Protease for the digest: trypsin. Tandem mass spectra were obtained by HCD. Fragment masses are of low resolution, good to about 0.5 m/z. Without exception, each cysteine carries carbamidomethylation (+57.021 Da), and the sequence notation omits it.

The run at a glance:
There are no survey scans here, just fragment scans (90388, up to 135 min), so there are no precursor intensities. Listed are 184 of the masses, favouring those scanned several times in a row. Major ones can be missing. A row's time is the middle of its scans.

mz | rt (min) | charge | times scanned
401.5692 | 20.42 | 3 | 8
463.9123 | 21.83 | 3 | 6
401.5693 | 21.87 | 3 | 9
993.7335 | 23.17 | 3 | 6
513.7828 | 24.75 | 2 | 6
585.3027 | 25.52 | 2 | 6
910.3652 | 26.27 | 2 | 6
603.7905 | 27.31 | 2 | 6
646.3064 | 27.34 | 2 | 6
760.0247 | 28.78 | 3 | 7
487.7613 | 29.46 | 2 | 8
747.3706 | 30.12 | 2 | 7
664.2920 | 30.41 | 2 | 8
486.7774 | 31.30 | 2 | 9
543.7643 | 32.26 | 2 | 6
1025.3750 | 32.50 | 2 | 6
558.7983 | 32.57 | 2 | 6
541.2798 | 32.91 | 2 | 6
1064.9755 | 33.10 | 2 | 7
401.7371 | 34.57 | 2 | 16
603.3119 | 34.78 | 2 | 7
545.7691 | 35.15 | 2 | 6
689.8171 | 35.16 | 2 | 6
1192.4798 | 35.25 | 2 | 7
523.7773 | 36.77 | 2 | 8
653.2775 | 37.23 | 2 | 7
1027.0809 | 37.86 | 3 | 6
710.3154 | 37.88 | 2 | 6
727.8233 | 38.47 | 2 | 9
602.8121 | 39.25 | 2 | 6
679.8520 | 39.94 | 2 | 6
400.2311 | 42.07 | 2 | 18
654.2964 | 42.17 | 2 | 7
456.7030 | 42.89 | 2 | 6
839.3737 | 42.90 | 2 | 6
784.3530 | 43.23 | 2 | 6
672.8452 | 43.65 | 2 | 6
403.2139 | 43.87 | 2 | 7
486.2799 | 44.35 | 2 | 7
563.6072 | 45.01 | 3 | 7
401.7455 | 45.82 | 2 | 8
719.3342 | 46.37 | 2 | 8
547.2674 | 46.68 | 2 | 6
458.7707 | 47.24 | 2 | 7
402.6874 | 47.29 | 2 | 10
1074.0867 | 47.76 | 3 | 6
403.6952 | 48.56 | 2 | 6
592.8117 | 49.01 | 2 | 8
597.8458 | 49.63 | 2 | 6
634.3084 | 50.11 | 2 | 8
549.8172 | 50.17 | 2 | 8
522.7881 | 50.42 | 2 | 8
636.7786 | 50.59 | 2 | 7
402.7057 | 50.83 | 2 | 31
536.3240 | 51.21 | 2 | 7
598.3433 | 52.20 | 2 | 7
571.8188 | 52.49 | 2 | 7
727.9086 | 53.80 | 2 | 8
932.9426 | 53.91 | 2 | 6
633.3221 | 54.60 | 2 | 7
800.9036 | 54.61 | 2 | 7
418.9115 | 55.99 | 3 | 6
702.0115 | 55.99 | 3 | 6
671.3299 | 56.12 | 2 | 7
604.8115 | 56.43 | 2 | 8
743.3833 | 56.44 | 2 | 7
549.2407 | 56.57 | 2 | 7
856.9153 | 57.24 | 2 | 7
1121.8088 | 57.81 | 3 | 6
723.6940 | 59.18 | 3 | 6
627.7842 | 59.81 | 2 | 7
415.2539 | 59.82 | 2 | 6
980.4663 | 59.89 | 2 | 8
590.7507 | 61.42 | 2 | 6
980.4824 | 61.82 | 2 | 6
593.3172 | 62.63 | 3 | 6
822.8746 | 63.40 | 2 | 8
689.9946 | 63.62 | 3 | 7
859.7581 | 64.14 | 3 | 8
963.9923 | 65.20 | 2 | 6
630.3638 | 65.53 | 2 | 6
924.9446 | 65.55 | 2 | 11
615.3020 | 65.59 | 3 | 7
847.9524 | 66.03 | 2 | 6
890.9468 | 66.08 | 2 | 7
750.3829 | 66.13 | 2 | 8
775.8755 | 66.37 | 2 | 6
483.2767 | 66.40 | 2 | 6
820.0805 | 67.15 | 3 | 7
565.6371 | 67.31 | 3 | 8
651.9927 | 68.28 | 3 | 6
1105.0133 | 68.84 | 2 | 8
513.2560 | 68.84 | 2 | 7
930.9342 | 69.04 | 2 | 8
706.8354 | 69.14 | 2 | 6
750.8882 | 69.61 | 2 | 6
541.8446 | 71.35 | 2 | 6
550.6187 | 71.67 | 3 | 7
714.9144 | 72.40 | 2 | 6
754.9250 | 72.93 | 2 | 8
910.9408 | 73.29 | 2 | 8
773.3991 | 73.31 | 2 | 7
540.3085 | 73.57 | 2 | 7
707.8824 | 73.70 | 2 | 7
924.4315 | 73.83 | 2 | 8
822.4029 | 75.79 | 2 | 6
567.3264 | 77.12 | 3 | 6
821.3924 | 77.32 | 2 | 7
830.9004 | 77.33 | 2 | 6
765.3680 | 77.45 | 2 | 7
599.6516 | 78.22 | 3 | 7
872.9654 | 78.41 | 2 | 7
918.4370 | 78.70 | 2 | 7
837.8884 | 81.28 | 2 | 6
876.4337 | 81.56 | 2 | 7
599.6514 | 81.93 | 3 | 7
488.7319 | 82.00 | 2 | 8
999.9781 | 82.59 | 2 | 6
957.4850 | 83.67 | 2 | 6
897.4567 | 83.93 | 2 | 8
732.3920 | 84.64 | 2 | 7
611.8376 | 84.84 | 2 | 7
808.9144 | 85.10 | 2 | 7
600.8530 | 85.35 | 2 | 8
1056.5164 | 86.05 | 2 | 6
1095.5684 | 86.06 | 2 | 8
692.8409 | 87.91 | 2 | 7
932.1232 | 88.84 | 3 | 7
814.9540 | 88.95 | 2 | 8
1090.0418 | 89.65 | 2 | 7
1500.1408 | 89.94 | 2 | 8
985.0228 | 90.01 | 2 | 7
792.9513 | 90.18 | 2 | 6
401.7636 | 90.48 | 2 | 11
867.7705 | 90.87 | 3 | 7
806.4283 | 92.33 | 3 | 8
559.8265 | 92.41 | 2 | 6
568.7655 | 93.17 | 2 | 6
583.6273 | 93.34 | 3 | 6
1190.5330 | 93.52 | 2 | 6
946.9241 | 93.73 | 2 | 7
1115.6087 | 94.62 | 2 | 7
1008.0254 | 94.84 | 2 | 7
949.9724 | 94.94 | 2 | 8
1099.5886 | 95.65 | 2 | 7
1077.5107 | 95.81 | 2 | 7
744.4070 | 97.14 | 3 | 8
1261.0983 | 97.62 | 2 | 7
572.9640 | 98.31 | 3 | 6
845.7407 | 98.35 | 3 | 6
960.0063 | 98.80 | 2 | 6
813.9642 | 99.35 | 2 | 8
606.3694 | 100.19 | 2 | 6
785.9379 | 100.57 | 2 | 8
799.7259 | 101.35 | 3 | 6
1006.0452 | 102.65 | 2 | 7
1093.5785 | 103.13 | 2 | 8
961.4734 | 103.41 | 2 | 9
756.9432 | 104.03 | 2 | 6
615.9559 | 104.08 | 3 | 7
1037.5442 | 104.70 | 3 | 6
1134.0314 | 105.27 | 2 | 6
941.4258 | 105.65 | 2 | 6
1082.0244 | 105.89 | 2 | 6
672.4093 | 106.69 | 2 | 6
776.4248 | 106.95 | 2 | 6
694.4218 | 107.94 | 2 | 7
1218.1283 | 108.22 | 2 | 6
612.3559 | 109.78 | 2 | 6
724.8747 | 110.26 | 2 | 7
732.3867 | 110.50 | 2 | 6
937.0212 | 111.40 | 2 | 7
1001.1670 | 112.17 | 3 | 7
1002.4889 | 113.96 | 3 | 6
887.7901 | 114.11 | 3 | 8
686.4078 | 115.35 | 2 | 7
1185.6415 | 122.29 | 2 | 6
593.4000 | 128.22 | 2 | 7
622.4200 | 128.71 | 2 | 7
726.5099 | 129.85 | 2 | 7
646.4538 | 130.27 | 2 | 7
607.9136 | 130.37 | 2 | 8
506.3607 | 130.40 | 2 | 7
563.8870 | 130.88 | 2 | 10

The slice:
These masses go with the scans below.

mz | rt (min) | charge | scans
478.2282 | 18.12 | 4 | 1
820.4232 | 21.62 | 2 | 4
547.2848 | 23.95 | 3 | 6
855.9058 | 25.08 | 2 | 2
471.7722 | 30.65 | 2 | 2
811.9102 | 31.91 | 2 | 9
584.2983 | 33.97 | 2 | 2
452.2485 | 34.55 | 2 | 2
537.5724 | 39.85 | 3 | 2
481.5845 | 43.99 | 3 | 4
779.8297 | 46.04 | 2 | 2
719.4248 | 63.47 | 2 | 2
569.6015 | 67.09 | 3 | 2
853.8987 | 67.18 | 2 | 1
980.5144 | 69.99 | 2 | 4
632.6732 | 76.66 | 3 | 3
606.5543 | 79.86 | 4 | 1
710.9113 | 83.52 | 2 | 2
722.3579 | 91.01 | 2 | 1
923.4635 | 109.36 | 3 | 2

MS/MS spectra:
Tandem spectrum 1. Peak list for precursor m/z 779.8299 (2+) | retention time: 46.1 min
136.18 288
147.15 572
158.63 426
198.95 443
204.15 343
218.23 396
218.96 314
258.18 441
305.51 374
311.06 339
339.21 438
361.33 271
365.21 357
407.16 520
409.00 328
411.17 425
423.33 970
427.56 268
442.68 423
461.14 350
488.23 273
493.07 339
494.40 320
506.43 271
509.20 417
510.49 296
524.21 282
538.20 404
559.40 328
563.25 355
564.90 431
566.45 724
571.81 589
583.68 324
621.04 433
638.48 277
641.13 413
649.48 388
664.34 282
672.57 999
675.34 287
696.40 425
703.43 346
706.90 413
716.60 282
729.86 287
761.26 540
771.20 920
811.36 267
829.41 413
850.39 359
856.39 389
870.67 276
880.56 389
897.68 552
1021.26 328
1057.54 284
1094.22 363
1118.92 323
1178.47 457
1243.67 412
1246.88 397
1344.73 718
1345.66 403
Suggested sequence: QSPNSM[Oxidation]SDMAAFEK [almost certain, 98%]
Assignments: y1 147.15, y3 423.33, y4 494.40, y12++ 672.57, y6 696.40, precursor-H2O++ 771.20, y7 811.36

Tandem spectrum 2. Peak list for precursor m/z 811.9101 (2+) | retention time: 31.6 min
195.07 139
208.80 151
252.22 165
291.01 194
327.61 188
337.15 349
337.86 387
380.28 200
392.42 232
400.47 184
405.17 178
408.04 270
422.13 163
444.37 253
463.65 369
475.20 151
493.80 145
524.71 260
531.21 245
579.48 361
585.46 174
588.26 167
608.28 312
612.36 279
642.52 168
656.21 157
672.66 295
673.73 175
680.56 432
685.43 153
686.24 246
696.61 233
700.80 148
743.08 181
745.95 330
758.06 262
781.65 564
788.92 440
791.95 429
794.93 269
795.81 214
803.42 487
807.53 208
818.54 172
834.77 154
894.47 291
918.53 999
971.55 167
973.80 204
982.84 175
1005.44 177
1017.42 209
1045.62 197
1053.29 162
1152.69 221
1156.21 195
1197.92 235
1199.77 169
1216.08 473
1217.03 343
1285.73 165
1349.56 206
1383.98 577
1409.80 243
Suggested sequence: [Gln->pyro-Glu]-QQPAPTVHTTTTTTR [almost certain, 99%]
Assignments: b3 337.15, a4 380.28, y5 579.48, y6 680.56, y7 781.65, y8 918.53, y11 1216.08, y11 isotope 1217.03, y13 1383.98

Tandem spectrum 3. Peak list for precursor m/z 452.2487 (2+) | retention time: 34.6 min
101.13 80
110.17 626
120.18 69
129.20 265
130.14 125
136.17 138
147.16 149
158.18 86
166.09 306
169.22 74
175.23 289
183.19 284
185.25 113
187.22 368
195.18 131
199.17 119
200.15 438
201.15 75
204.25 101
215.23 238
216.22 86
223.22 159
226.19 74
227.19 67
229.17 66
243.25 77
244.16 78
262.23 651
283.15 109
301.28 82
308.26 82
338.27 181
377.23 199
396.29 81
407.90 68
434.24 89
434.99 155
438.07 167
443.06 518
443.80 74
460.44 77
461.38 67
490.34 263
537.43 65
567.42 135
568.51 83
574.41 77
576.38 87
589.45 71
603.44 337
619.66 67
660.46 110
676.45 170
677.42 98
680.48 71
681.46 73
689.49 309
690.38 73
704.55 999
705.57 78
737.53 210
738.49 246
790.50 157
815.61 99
Suggested sequence: AQTLLDSR [almost certain, 99%]
Assignments: y1-NH3 158.18, y1 175.23, b2-NH3 183.19, b2 200.15, y2-H2O 244.16, y2 262.23, b3-H2O 283.15, b3 301.28, y3 377.23, b4-H2O 396.29, precursor-H2O++ 443.06, y4 490.34, y5 603.44, y6 704.55, y6 isotope 705.57

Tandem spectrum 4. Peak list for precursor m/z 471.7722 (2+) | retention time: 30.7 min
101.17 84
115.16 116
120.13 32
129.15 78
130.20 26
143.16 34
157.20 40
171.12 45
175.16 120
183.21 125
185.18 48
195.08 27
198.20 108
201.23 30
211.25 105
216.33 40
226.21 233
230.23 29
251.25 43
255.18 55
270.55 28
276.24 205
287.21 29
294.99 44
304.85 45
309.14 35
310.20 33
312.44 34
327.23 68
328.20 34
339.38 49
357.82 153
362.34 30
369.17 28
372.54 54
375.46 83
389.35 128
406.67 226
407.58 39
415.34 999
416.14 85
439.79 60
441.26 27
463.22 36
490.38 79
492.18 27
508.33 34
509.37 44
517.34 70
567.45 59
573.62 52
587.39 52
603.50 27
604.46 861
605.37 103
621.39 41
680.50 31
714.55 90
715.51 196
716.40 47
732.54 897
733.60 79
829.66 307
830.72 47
Suggested sequence: LPQSQLTR [almost certain, 99%]
Assignments: y1-H2O 157.20, y1 175.16, a2 183.21, b2 211.25, y2 276.24, b3 339.38, y6-H2O++ 357.82, y3 389.35, y7++ 415.34, y4 517.34, y5-NH3 587.39, y5 604.46, y5 isotope 605.37, y6-H2O 714.55, y6-NH3 715.51, y6-NH3 isotope 716.40, y6 732.54, y6 isotope 733.60, y7 829.66, y7 isotope 830.72

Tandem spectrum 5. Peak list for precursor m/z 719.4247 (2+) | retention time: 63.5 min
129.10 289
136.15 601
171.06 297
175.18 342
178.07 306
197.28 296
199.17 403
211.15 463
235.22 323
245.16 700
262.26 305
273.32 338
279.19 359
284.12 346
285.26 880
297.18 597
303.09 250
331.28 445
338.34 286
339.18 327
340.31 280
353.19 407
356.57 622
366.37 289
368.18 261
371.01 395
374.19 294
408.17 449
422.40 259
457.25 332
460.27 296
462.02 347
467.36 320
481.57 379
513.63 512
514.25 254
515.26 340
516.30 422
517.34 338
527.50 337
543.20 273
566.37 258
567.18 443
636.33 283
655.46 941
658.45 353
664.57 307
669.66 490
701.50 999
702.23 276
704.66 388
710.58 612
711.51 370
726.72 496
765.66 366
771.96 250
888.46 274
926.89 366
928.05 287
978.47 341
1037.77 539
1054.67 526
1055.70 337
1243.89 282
Suggested sequence: QGVVQSIAGPAVIAK [highly likely, 90%]
Assignments: y1-H2O 129.10, b3 285.26, y3 331.28, b4-H2O 366.37, y7 655.46, precursor-H2O++ 710.58, y11 1054.67, y11 isotope 1055.70

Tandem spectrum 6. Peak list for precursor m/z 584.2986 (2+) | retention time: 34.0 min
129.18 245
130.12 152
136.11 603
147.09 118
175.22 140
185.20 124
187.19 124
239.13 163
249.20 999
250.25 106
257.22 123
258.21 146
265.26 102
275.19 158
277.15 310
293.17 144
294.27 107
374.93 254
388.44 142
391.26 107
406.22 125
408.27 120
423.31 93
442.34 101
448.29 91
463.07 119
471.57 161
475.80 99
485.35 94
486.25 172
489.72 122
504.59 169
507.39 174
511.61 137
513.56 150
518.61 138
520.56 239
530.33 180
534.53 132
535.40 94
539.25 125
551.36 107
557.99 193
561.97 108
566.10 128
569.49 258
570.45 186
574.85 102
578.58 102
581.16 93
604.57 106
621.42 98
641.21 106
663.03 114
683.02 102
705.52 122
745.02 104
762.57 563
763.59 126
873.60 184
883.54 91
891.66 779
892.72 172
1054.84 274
Suggested sequence: IYEGTSEIQK [almost certain, 99%]
Assignments: Imm-Y 136.11, y1 147.09, a2 249.20, y2-H2O 257.22, y2 275.19, b2 277.15, y3 388.44, b3 406.22, y5 604.57, y6 705.52, y7 762.57, y7 isotope 763.59, y8-H2O 873.60, y8 891.66, y8 isotope 892.72, y9 1054.84

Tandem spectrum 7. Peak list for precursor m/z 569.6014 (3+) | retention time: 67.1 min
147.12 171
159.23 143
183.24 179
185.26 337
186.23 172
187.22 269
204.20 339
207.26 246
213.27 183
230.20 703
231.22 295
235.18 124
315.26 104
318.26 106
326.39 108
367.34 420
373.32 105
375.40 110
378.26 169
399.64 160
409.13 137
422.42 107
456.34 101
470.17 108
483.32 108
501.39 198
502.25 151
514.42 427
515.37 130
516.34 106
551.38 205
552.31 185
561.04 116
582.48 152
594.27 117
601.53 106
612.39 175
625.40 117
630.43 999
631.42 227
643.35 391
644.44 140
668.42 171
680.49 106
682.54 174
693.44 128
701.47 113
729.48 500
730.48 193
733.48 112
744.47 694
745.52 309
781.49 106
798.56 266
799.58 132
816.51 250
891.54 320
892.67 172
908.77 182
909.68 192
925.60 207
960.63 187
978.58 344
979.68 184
Suggested sequence: KGEGEEVSFTEFYGK [almost certain, 99%]
Assignments: y1 147.12, y2 204.20, b3 315.26, y3 367.34, b8++ 409.13, b5-H2O 483.32, b5 501.39, y4 514.42, y4 isotope 515.37, b6-H2O 612.39, y5-H2O 625.40, b6 630.43, b6 isotope 631.42, y5 643.35, y5 isotope 644.44, y11++ 668.42, b7 729.48, b7 isotope 730.48, y6 744.47, y6 isotope 745.52, b8 816.51, y7 891.54, y7 isotope 892.67, y8 978.58, y8 isotope 979.68

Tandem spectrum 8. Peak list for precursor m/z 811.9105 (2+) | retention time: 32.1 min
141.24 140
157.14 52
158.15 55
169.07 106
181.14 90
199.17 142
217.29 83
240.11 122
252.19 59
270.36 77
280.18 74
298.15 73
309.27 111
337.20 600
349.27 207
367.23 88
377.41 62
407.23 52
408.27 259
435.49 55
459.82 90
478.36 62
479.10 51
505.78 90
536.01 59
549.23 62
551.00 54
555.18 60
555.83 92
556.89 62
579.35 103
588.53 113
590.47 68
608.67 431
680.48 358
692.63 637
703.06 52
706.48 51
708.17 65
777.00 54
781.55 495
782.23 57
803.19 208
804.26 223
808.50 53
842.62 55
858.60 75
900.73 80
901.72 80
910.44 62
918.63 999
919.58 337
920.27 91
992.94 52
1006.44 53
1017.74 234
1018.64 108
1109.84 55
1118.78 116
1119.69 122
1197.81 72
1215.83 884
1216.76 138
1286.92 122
Same precursor as scan 2. Recurring here: that scan's b3, y5, y6, y7, y8 and y11.
Suggested sequence: [Gln->pyro-Glu]-QQPAPTVHTTTTTTR [almost certain, 99%]
Assignments: y1-H2O 157.14, y1-NH3 158.15, b2 240.11, a3 309.27, b3 337.20, y3 377.41, b4 408.27, y8++ 459.82, y4 478.36, y5 579.35, b6-H2O 588.53, y11++ 608.67, y6 680.48, y13++ 692.63, y7 781.55, precursor-H2O++ 803.19, b8 842.62, y8-H2O 900.73, y8-NH3 901.72, y8 918.63, y8 isotope 919.58, y9 1017.74, y9 isotope 1018.64, y10 1118.78, y11-H2O 1197.81, y11 1215.83, y11 isotope 1216.76, y12 1286.92

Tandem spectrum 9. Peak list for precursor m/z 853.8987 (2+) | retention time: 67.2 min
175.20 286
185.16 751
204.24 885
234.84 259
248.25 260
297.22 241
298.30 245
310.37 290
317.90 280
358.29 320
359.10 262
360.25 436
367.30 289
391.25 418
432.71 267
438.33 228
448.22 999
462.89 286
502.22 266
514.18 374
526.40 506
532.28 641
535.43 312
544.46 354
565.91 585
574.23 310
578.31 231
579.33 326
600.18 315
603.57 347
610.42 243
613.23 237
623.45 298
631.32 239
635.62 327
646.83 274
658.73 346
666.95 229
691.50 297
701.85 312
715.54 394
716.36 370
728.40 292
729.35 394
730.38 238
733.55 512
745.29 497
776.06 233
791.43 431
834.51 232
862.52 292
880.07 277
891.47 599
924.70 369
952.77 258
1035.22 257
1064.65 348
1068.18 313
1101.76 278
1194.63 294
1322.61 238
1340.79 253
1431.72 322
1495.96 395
The same neutral mass as scan 7, at another charge and at about the same time. Recurring here: that scan's b7, y2, y3, y4 and y7.
Suggested sequence: KGEGEEVSFTEFYGK [almost certain, 99%]
Assignments: y2 204.24, b3-H2O 297.22, b3-NH3 298.30, y3 367.30, y4 514.18, b6-NH3 613.23, b7 729.35, b7 isotope 730.38, y7 891.47, b10 1064.65, b12-H2O 1322.61, b12 1340.79

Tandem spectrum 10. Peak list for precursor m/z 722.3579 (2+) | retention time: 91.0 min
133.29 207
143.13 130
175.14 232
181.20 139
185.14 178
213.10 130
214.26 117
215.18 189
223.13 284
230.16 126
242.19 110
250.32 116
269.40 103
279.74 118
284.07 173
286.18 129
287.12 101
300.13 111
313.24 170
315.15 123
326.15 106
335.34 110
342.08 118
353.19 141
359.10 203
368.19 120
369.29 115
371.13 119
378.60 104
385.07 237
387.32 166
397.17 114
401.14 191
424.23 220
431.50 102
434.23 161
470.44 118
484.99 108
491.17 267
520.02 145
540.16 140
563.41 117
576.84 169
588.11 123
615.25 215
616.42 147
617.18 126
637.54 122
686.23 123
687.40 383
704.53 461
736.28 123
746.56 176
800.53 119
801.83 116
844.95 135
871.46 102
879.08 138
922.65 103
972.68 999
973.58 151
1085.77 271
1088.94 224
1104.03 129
Suggested sequence: NDEIGDLAQALER [almost certain, 99%]
Assignments: y1 175.14, b2-NH3 213.10, b2 230.16, y2-H2O 286.18, b3-NH3 342.08, b3 359.10, y5 616.42, y6 687.40, y7 800.53, y9 972.68, y9 isotope 973.58, y10 1085.77

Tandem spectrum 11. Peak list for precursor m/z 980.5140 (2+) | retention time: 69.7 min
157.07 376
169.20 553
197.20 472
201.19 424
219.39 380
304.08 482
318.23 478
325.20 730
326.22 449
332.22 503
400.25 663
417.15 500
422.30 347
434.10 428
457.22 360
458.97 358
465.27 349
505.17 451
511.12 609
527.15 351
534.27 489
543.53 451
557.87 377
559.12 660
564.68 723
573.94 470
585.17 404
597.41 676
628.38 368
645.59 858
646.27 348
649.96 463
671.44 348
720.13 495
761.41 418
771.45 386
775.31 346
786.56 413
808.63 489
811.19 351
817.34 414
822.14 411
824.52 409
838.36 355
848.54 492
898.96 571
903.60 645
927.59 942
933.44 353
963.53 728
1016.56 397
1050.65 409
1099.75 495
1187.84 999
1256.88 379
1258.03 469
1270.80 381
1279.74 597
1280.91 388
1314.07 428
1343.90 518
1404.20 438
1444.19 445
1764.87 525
Suggested sequence: VPVGTYGVIEQGPVM[Oxidation]VGNK [highly likely, 90%]
Assignments: a2 169.20, b2 197.20, y3 318.23, y5 564.68, y6-H2O 645.59, y8 817.34, y11 1187.84, y13 1343.90

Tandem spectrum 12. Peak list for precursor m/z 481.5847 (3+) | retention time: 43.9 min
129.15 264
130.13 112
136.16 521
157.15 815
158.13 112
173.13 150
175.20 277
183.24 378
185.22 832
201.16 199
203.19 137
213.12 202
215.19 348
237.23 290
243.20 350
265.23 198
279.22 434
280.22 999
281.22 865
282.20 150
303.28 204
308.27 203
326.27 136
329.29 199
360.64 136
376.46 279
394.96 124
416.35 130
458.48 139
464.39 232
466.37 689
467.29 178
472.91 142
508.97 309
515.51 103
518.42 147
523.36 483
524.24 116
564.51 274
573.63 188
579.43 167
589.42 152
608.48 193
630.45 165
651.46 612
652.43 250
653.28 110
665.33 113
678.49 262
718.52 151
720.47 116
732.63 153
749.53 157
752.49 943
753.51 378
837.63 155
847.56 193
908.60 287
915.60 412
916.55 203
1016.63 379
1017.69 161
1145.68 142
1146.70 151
Suggested sequence: IAIETYTGAGHGPR [almost certain, 99%]
Assignments: Imm-Y 136.16, a2 or y1-H2O 157.15, y1 175.20, b2 185.22, y7++ 326.27, y3 329.29, b8-H2O++ 416.35, y9++ 458.48, y4 466.37, y4 isotope 467.29, y10++ 508.97, y5 523.36, y5 isotope 524.24, y11-H2O++ 564.51, y11++ 573.63, y7 651.46, y7 isotope 652.43, y13++ 665.33, y8 752.49, y8 isotope 753.51, y9 915.60, y9 isotope 916.55, y10 1016.63, y10 isotope 1017.69, y11 1145.68

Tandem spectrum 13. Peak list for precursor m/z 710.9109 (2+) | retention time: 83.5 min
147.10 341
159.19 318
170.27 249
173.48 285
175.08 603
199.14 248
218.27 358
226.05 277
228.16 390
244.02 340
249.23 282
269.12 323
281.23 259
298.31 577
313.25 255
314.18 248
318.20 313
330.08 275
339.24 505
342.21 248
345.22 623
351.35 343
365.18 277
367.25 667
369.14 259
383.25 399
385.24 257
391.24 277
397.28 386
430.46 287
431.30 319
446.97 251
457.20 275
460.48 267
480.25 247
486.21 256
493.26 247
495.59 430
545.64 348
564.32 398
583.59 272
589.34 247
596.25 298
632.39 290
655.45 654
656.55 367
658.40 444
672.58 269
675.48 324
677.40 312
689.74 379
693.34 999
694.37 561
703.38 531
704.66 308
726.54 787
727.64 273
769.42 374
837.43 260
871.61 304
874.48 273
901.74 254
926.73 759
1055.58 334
Suggested sequence: [Gln->pyro-Glu]-QGVVQSIAGPAVIAK [almost certain, 99%]
Assignments: y1 147.10, y2 218.27, y3-H2O 313.25, a4 339.24, b4 367.25, y4 430.46, b6-H2O 564.32, y7 655.45, y7 isotope 656.55, b7-H2O 677.40, y8 726.54, y8 isotope 727.64, y10 926.73

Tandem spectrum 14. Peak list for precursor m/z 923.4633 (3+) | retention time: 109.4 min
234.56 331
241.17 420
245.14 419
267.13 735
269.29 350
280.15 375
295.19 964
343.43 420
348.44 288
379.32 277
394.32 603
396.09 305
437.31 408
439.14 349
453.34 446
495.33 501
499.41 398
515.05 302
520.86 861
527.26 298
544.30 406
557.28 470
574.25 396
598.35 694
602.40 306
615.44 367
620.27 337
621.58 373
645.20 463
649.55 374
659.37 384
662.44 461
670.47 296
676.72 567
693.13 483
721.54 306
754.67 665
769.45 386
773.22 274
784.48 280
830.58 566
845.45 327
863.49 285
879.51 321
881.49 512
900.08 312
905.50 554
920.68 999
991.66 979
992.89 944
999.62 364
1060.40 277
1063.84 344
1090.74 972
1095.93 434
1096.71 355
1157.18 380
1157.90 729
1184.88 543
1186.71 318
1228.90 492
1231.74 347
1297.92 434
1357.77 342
Suggested sequence: LGAGDAGGNADITAILEAPSIEDAEVAAR at M+1 [more likely than not, 75%] / another sequence or form [less likely, 25%]
Assignments: b15++ 649.55, b10 784.48, y11 1157.90, b14 1184.88, y12 1228.90, y13 1357.77

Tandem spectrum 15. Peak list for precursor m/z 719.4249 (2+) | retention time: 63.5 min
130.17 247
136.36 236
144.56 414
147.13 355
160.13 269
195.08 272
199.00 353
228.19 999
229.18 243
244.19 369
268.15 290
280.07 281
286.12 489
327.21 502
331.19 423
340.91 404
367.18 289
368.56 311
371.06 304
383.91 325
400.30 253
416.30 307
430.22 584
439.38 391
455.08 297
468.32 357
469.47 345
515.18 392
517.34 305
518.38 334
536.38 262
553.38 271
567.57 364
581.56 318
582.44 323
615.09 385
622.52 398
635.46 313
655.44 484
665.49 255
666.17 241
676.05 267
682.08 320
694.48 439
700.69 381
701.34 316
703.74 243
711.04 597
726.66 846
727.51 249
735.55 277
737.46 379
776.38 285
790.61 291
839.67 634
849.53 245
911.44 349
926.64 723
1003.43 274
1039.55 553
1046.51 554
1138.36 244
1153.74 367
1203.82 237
Against scan 13, this peptide measures about 17.03 Da heavier. The peaks in common include that scan's y1, y4, y7, y8 and y10.
Suggested sequence: QGVVQSIAGPAVIAK [almost certain, 99%]
Assignments: y1-NH3 130.17, y1 147.13, b3-NH3 268.15, y3 331.19, b4-NH3 367.18, y4 430.22, y10-H2O++ 455.08, y7 655.44, y8 726.66, y8 isotope 727.51, y9 839.67, y10 926.64, y12 1153.74, b13-NH3 1203.82

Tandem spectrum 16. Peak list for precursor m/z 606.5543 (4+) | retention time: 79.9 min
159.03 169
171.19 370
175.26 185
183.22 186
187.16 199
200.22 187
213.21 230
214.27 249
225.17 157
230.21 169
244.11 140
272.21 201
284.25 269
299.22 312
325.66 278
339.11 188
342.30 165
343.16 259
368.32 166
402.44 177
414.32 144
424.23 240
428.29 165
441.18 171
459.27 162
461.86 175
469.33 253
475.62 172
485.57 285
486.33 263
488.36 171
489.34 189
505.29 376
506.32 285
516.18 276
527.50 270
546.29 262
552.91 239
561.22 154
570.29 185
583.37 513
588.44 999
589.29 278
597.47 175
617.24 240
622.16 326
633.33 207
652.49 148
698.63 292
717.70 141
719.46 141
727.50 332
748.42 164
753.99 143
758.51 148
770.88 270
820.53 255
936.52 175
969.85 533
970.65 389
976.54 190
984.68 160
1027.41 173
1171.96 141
Suggested sequence: AVLNAVESVSPDAAESLHSFSHR [almost certain, 99%]
Assignments: b2 171.19, y1 175.26, b3 284.25, b5 469.33, y4 546.29, y5 633.33, y13++ or b15++ 727.50, y14++ or b16++ 770.88, y15++ 820.53

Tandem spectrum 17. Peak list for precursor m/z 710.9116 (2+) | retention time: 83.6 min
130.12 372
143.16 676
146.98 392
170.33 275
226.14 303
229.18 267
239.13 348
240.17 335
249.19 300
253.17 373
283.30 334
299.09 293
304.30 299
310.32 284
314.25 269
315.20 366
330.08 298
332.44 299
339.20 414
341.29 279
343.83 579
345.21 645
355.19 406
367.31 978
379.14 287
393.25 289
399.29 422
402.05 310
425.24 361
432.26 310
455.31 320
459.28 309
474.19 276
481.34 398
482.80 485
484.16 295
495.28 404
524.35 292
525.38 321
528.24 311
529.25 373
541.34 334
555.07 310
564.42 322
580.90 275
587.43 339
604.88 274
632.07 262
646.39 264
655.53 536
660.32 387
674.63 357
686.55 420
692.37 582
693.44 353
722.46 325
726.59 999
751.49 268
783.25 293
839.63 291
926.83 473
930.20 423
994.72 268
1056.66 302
Same precursor as scan 13 and at about the same time. Shared peaks include that scan's b4, y1, y7, y8 and y10.
Suggested sequence: [Gln->pyro-Glu]-QGVVQSIAGPAVIAK [highly likely, 90%]
Assignments: y1 146.98, y3-NH3 314.25, b4 367.31, b5 495.28, y11++ 528.24, b6-H2O 564.42, y7 655.53, y8 726.59, y9 839.63, y10 926.83

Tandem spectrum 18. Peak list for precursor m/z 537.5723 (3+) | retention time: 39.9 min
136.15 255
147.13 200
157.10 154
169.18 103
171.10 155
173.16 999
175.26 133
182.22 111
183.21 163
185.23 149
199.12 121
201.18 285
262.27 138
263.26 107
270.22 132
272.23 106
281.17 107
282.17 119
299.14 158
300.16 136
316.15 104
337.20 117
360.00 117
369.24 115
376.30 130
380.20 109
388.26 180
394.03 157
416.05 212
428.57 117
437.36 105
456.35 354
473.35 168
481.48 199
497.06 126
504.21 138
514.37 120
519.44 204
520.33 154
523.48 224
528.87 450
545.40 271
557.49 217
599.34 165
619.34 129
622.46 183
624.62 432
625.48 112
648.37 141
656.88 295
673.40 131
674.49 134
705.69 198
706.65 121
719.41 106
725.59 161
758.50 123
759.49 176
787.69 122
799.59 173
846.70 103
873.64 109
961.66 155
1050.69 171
Suggested sequence: TVDM[Oxidation]ES[Phospho]TEVFTKK [more likely than not, 70%] / TVDM[Oxidation]EST[Phospho]EVFTKK [less likely, 25%]
Assignments (top candidate): y1 147.13, a2 173.16, b2-H2O 183.21, b2 201.18, y4++ 262.27, b3 316.15, y3 376.30, b6++ 380.20, y4 523.48, y10-H3PO4++ 599.34, y5 622.46, y10++ 648.37, y11-H3PO4++ 656.88

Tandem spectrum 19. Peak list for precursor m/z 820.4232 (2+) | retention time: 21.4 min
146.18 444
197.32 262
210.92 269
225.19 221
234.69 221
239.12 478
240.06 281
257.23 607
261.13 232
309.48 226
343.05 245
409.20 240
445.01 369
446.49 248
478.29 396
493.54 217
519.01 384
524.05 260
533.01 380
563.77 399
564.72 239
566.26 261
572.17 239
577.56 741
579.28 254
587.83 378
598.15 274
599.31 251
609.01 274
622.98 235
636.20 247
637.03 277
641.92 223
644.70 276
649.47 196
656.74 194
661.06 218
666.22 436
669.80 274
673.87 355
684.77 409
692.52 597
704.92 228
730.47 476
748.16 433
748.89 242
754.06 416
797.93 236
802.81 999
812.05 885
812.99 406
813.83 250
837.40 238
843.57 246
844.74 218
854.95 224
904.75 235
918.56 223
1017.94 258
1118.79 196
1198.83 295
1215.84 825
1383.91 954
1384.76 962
Compared with scan 8, this peptide measures about 17.03 Da heavier. Recurring here: that scan's y4, y5, y8, y10, y11 and y13++. Moved by the same mass: that scan's b2 to 257.23.
Suggested sequence: QQPAPTVHTTTTTTR [almost certain, 99%]
Assignments: b2-H2O 239.12, b2 257.23, y4 478.29, y5 579.28, y13++ 692.52, y8 918.56, y10 1118.79, y11 1215.84, y13 1383.91, y13 isotope 1384.76

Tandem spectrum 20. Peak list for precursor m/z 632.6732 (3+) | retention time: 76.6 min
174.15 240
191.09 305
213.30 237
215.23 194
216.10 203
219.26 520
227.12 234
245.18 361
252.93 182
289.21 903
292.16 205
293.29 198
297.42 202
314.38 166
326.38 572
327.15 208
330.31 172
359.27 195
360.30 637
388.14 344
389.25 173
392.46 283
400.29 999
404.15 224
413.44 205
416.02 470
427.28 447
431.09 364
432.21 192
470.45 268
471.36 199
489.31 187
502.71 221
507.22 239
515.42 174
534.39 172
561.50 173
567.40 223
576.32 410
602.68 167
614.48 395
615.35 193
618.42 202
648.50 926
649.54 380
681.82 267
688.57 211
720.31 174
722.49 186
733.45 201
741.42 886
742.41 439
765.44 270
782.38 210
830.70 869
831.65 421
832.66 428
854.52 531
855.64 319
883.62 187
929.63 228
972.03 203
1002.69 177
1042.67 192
Suggested sequence: HLQQSM[Oxidation]ILVPFDAPGVK [almost certain, 99%]
Assignments: y4 400.29, y8++ 416.02, b4-H2O 489.31, b4 507.22, b5-H2O 576.32, y7 733.45, b6 741.42, b6 isotope 742.41, y8 830.70, y8 isotope 831.65, b7 854.52, b7 isotope 855.64, y9 929.63, y10 1042.67

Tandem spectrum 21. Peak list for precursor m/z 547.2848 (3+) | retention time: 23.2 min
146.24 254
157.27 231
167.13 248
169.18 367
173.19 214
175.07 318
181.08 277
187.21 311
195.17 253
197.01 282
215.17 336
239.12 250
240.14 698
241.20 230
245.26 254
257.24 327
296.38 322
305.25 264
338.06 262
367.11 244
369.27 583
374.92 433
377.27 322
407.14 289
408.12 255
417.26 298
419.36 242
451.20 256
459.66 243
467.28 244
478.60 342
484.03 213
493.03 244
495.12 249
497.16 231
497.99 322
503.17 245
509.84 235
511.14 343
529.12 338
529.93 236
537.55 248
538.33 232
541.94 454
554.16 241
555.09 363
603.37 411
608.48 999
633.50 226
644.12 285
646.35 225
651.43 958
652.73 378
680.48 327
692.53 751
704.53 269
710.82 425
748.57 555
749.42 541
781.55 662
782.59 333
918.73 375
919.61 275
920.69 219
The same neutral mass as scan 19, in a different charge state, but 2 min later. The peaks in common include that scan's b2, y8 and y13++.
Suggested sequence: QQPAPTVHTTTTTTR [almost certain, 99%]
Assignments: y1-H2O 157.27, b2 257.24, y3 377.27, y11++ 608.48, y12++ 644.12, y6 680.48, y13++ 692.53, b7-H2O 704.53, y7 781.55, y7 isotope 782.59, y8 918.73, y8 isotope 919.61

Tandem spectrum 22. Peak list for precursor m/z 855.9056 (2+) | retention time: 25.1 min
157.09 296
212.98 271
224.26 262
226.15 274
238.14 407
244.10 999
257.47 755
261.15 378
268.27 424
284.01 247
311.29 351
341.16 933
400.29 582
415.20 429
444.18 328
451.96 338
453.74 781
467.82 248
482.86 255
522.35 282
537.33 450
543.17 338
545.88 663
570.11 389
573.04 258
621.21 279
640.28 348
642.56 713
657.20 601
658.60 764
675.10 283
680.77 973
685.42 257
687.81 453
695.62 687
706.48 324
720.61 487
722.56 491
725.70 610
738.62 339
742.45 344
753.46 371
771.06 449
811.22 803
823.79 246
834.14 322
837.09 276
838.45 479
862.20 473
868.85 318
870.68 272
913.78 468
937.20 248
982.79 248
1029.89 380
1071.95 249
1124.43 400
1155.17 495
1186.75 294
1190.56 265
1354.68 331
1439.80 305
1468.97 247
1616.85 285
Suggested sequence: [Acetyl]-TQRPDNTTPDNANPK [highly likely, 95%]
Assignments: y2-H2O 226.15, y2 or a2 244.10, a3 400.29, y5 543.17, b5 640.28, y12++ 642.56, y13++ 720.61, y11 1186.75, y13 1439.80

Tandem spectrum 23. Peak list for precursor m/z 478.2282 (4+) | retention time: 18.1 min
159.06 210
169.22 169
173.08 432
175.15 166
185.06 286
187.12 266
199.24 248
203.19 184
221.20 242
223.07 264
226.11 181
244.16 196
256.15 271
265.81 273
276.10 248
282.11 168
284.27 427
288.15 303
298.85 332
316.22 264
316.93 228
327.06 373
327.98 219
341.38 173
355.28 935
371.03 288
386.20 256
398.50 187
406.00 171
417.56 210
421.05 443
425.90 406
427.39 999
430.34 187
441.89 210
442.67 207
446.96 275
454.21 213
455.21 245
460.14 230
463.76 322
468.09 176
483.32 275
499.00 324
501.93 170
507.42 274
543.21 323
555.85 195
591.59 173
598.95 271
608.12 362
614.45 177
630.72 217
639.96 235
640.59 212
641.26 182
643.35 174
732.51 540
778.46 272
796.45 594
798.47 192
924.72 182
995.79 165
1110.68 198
Suggested sequence: ADTTTAAPADAKPM[Oxidation]MHHK [about even, 50%] / ADTTTAAPADAKPMM[Oxidation]HHK [about even, 45%]
Assignments (top candidate): a2 159.06, b2 187.12, y2 284.27, b3 288.15, b16+++ or b6-H2O 543.21, y9++ 555.85, y10++ 591.59, y11++ 639.96, y6 796.45, y9 1110.68

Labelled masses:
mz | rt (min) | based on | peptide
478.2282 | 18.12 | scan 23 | ADTTTAAPADAKPM[Oxidation]MHHK (site uncertain)
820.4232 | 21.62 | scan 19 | QQPAPTVHTTTTTTR
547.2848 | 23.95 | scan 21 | QQPAPTVHTTTTTTR
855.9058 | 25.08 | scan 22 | [Acetyl]-TQRPDNTTPDNANPK
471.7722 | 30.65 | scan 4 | LPQSQLTR
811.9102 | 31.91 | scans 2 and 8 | [Gln->pyro-Glu]-QQPAPTVHTTTTTTR
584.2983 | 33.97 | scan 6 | IYEGTSEIQK
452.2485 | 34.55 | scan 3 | AQTLLDSR
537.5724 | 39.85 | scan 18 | TVDM[Oxidation]ES[Phospho]TEVFTKK (site uncertain)
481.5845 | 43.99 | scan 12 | IAIETYTGAGHGPR
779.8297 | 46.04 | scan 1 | QSPNSM[Oxidation]SDMAAFEK
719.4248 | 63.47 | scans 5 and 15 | QGVVQSIAGPAVIAK
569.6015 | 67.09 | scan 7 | KGEGEEVSFTEFYGK
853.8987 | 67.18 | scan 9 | KGEGEEVSFTEFYGK
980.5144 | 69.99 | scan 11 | VPVGTYGVIEQGPVM[Oxidation]VGNK
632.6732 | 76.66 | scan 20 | HLQQSM[Oxidation]ILVPFDAPGVK
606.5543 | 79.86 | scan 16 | AVLNAVESVSPDAAESLHSFSHR
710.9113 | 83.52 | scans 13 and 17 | [Gln->pyro-Glu]-QGVVQSIAGPAVIAK
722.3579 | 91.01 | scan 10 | NDEIGDLAQALER
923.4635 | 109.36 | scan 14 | LGAGDAGGNADITAILEAPSIEDAEVAAR at M+1 (uncertain)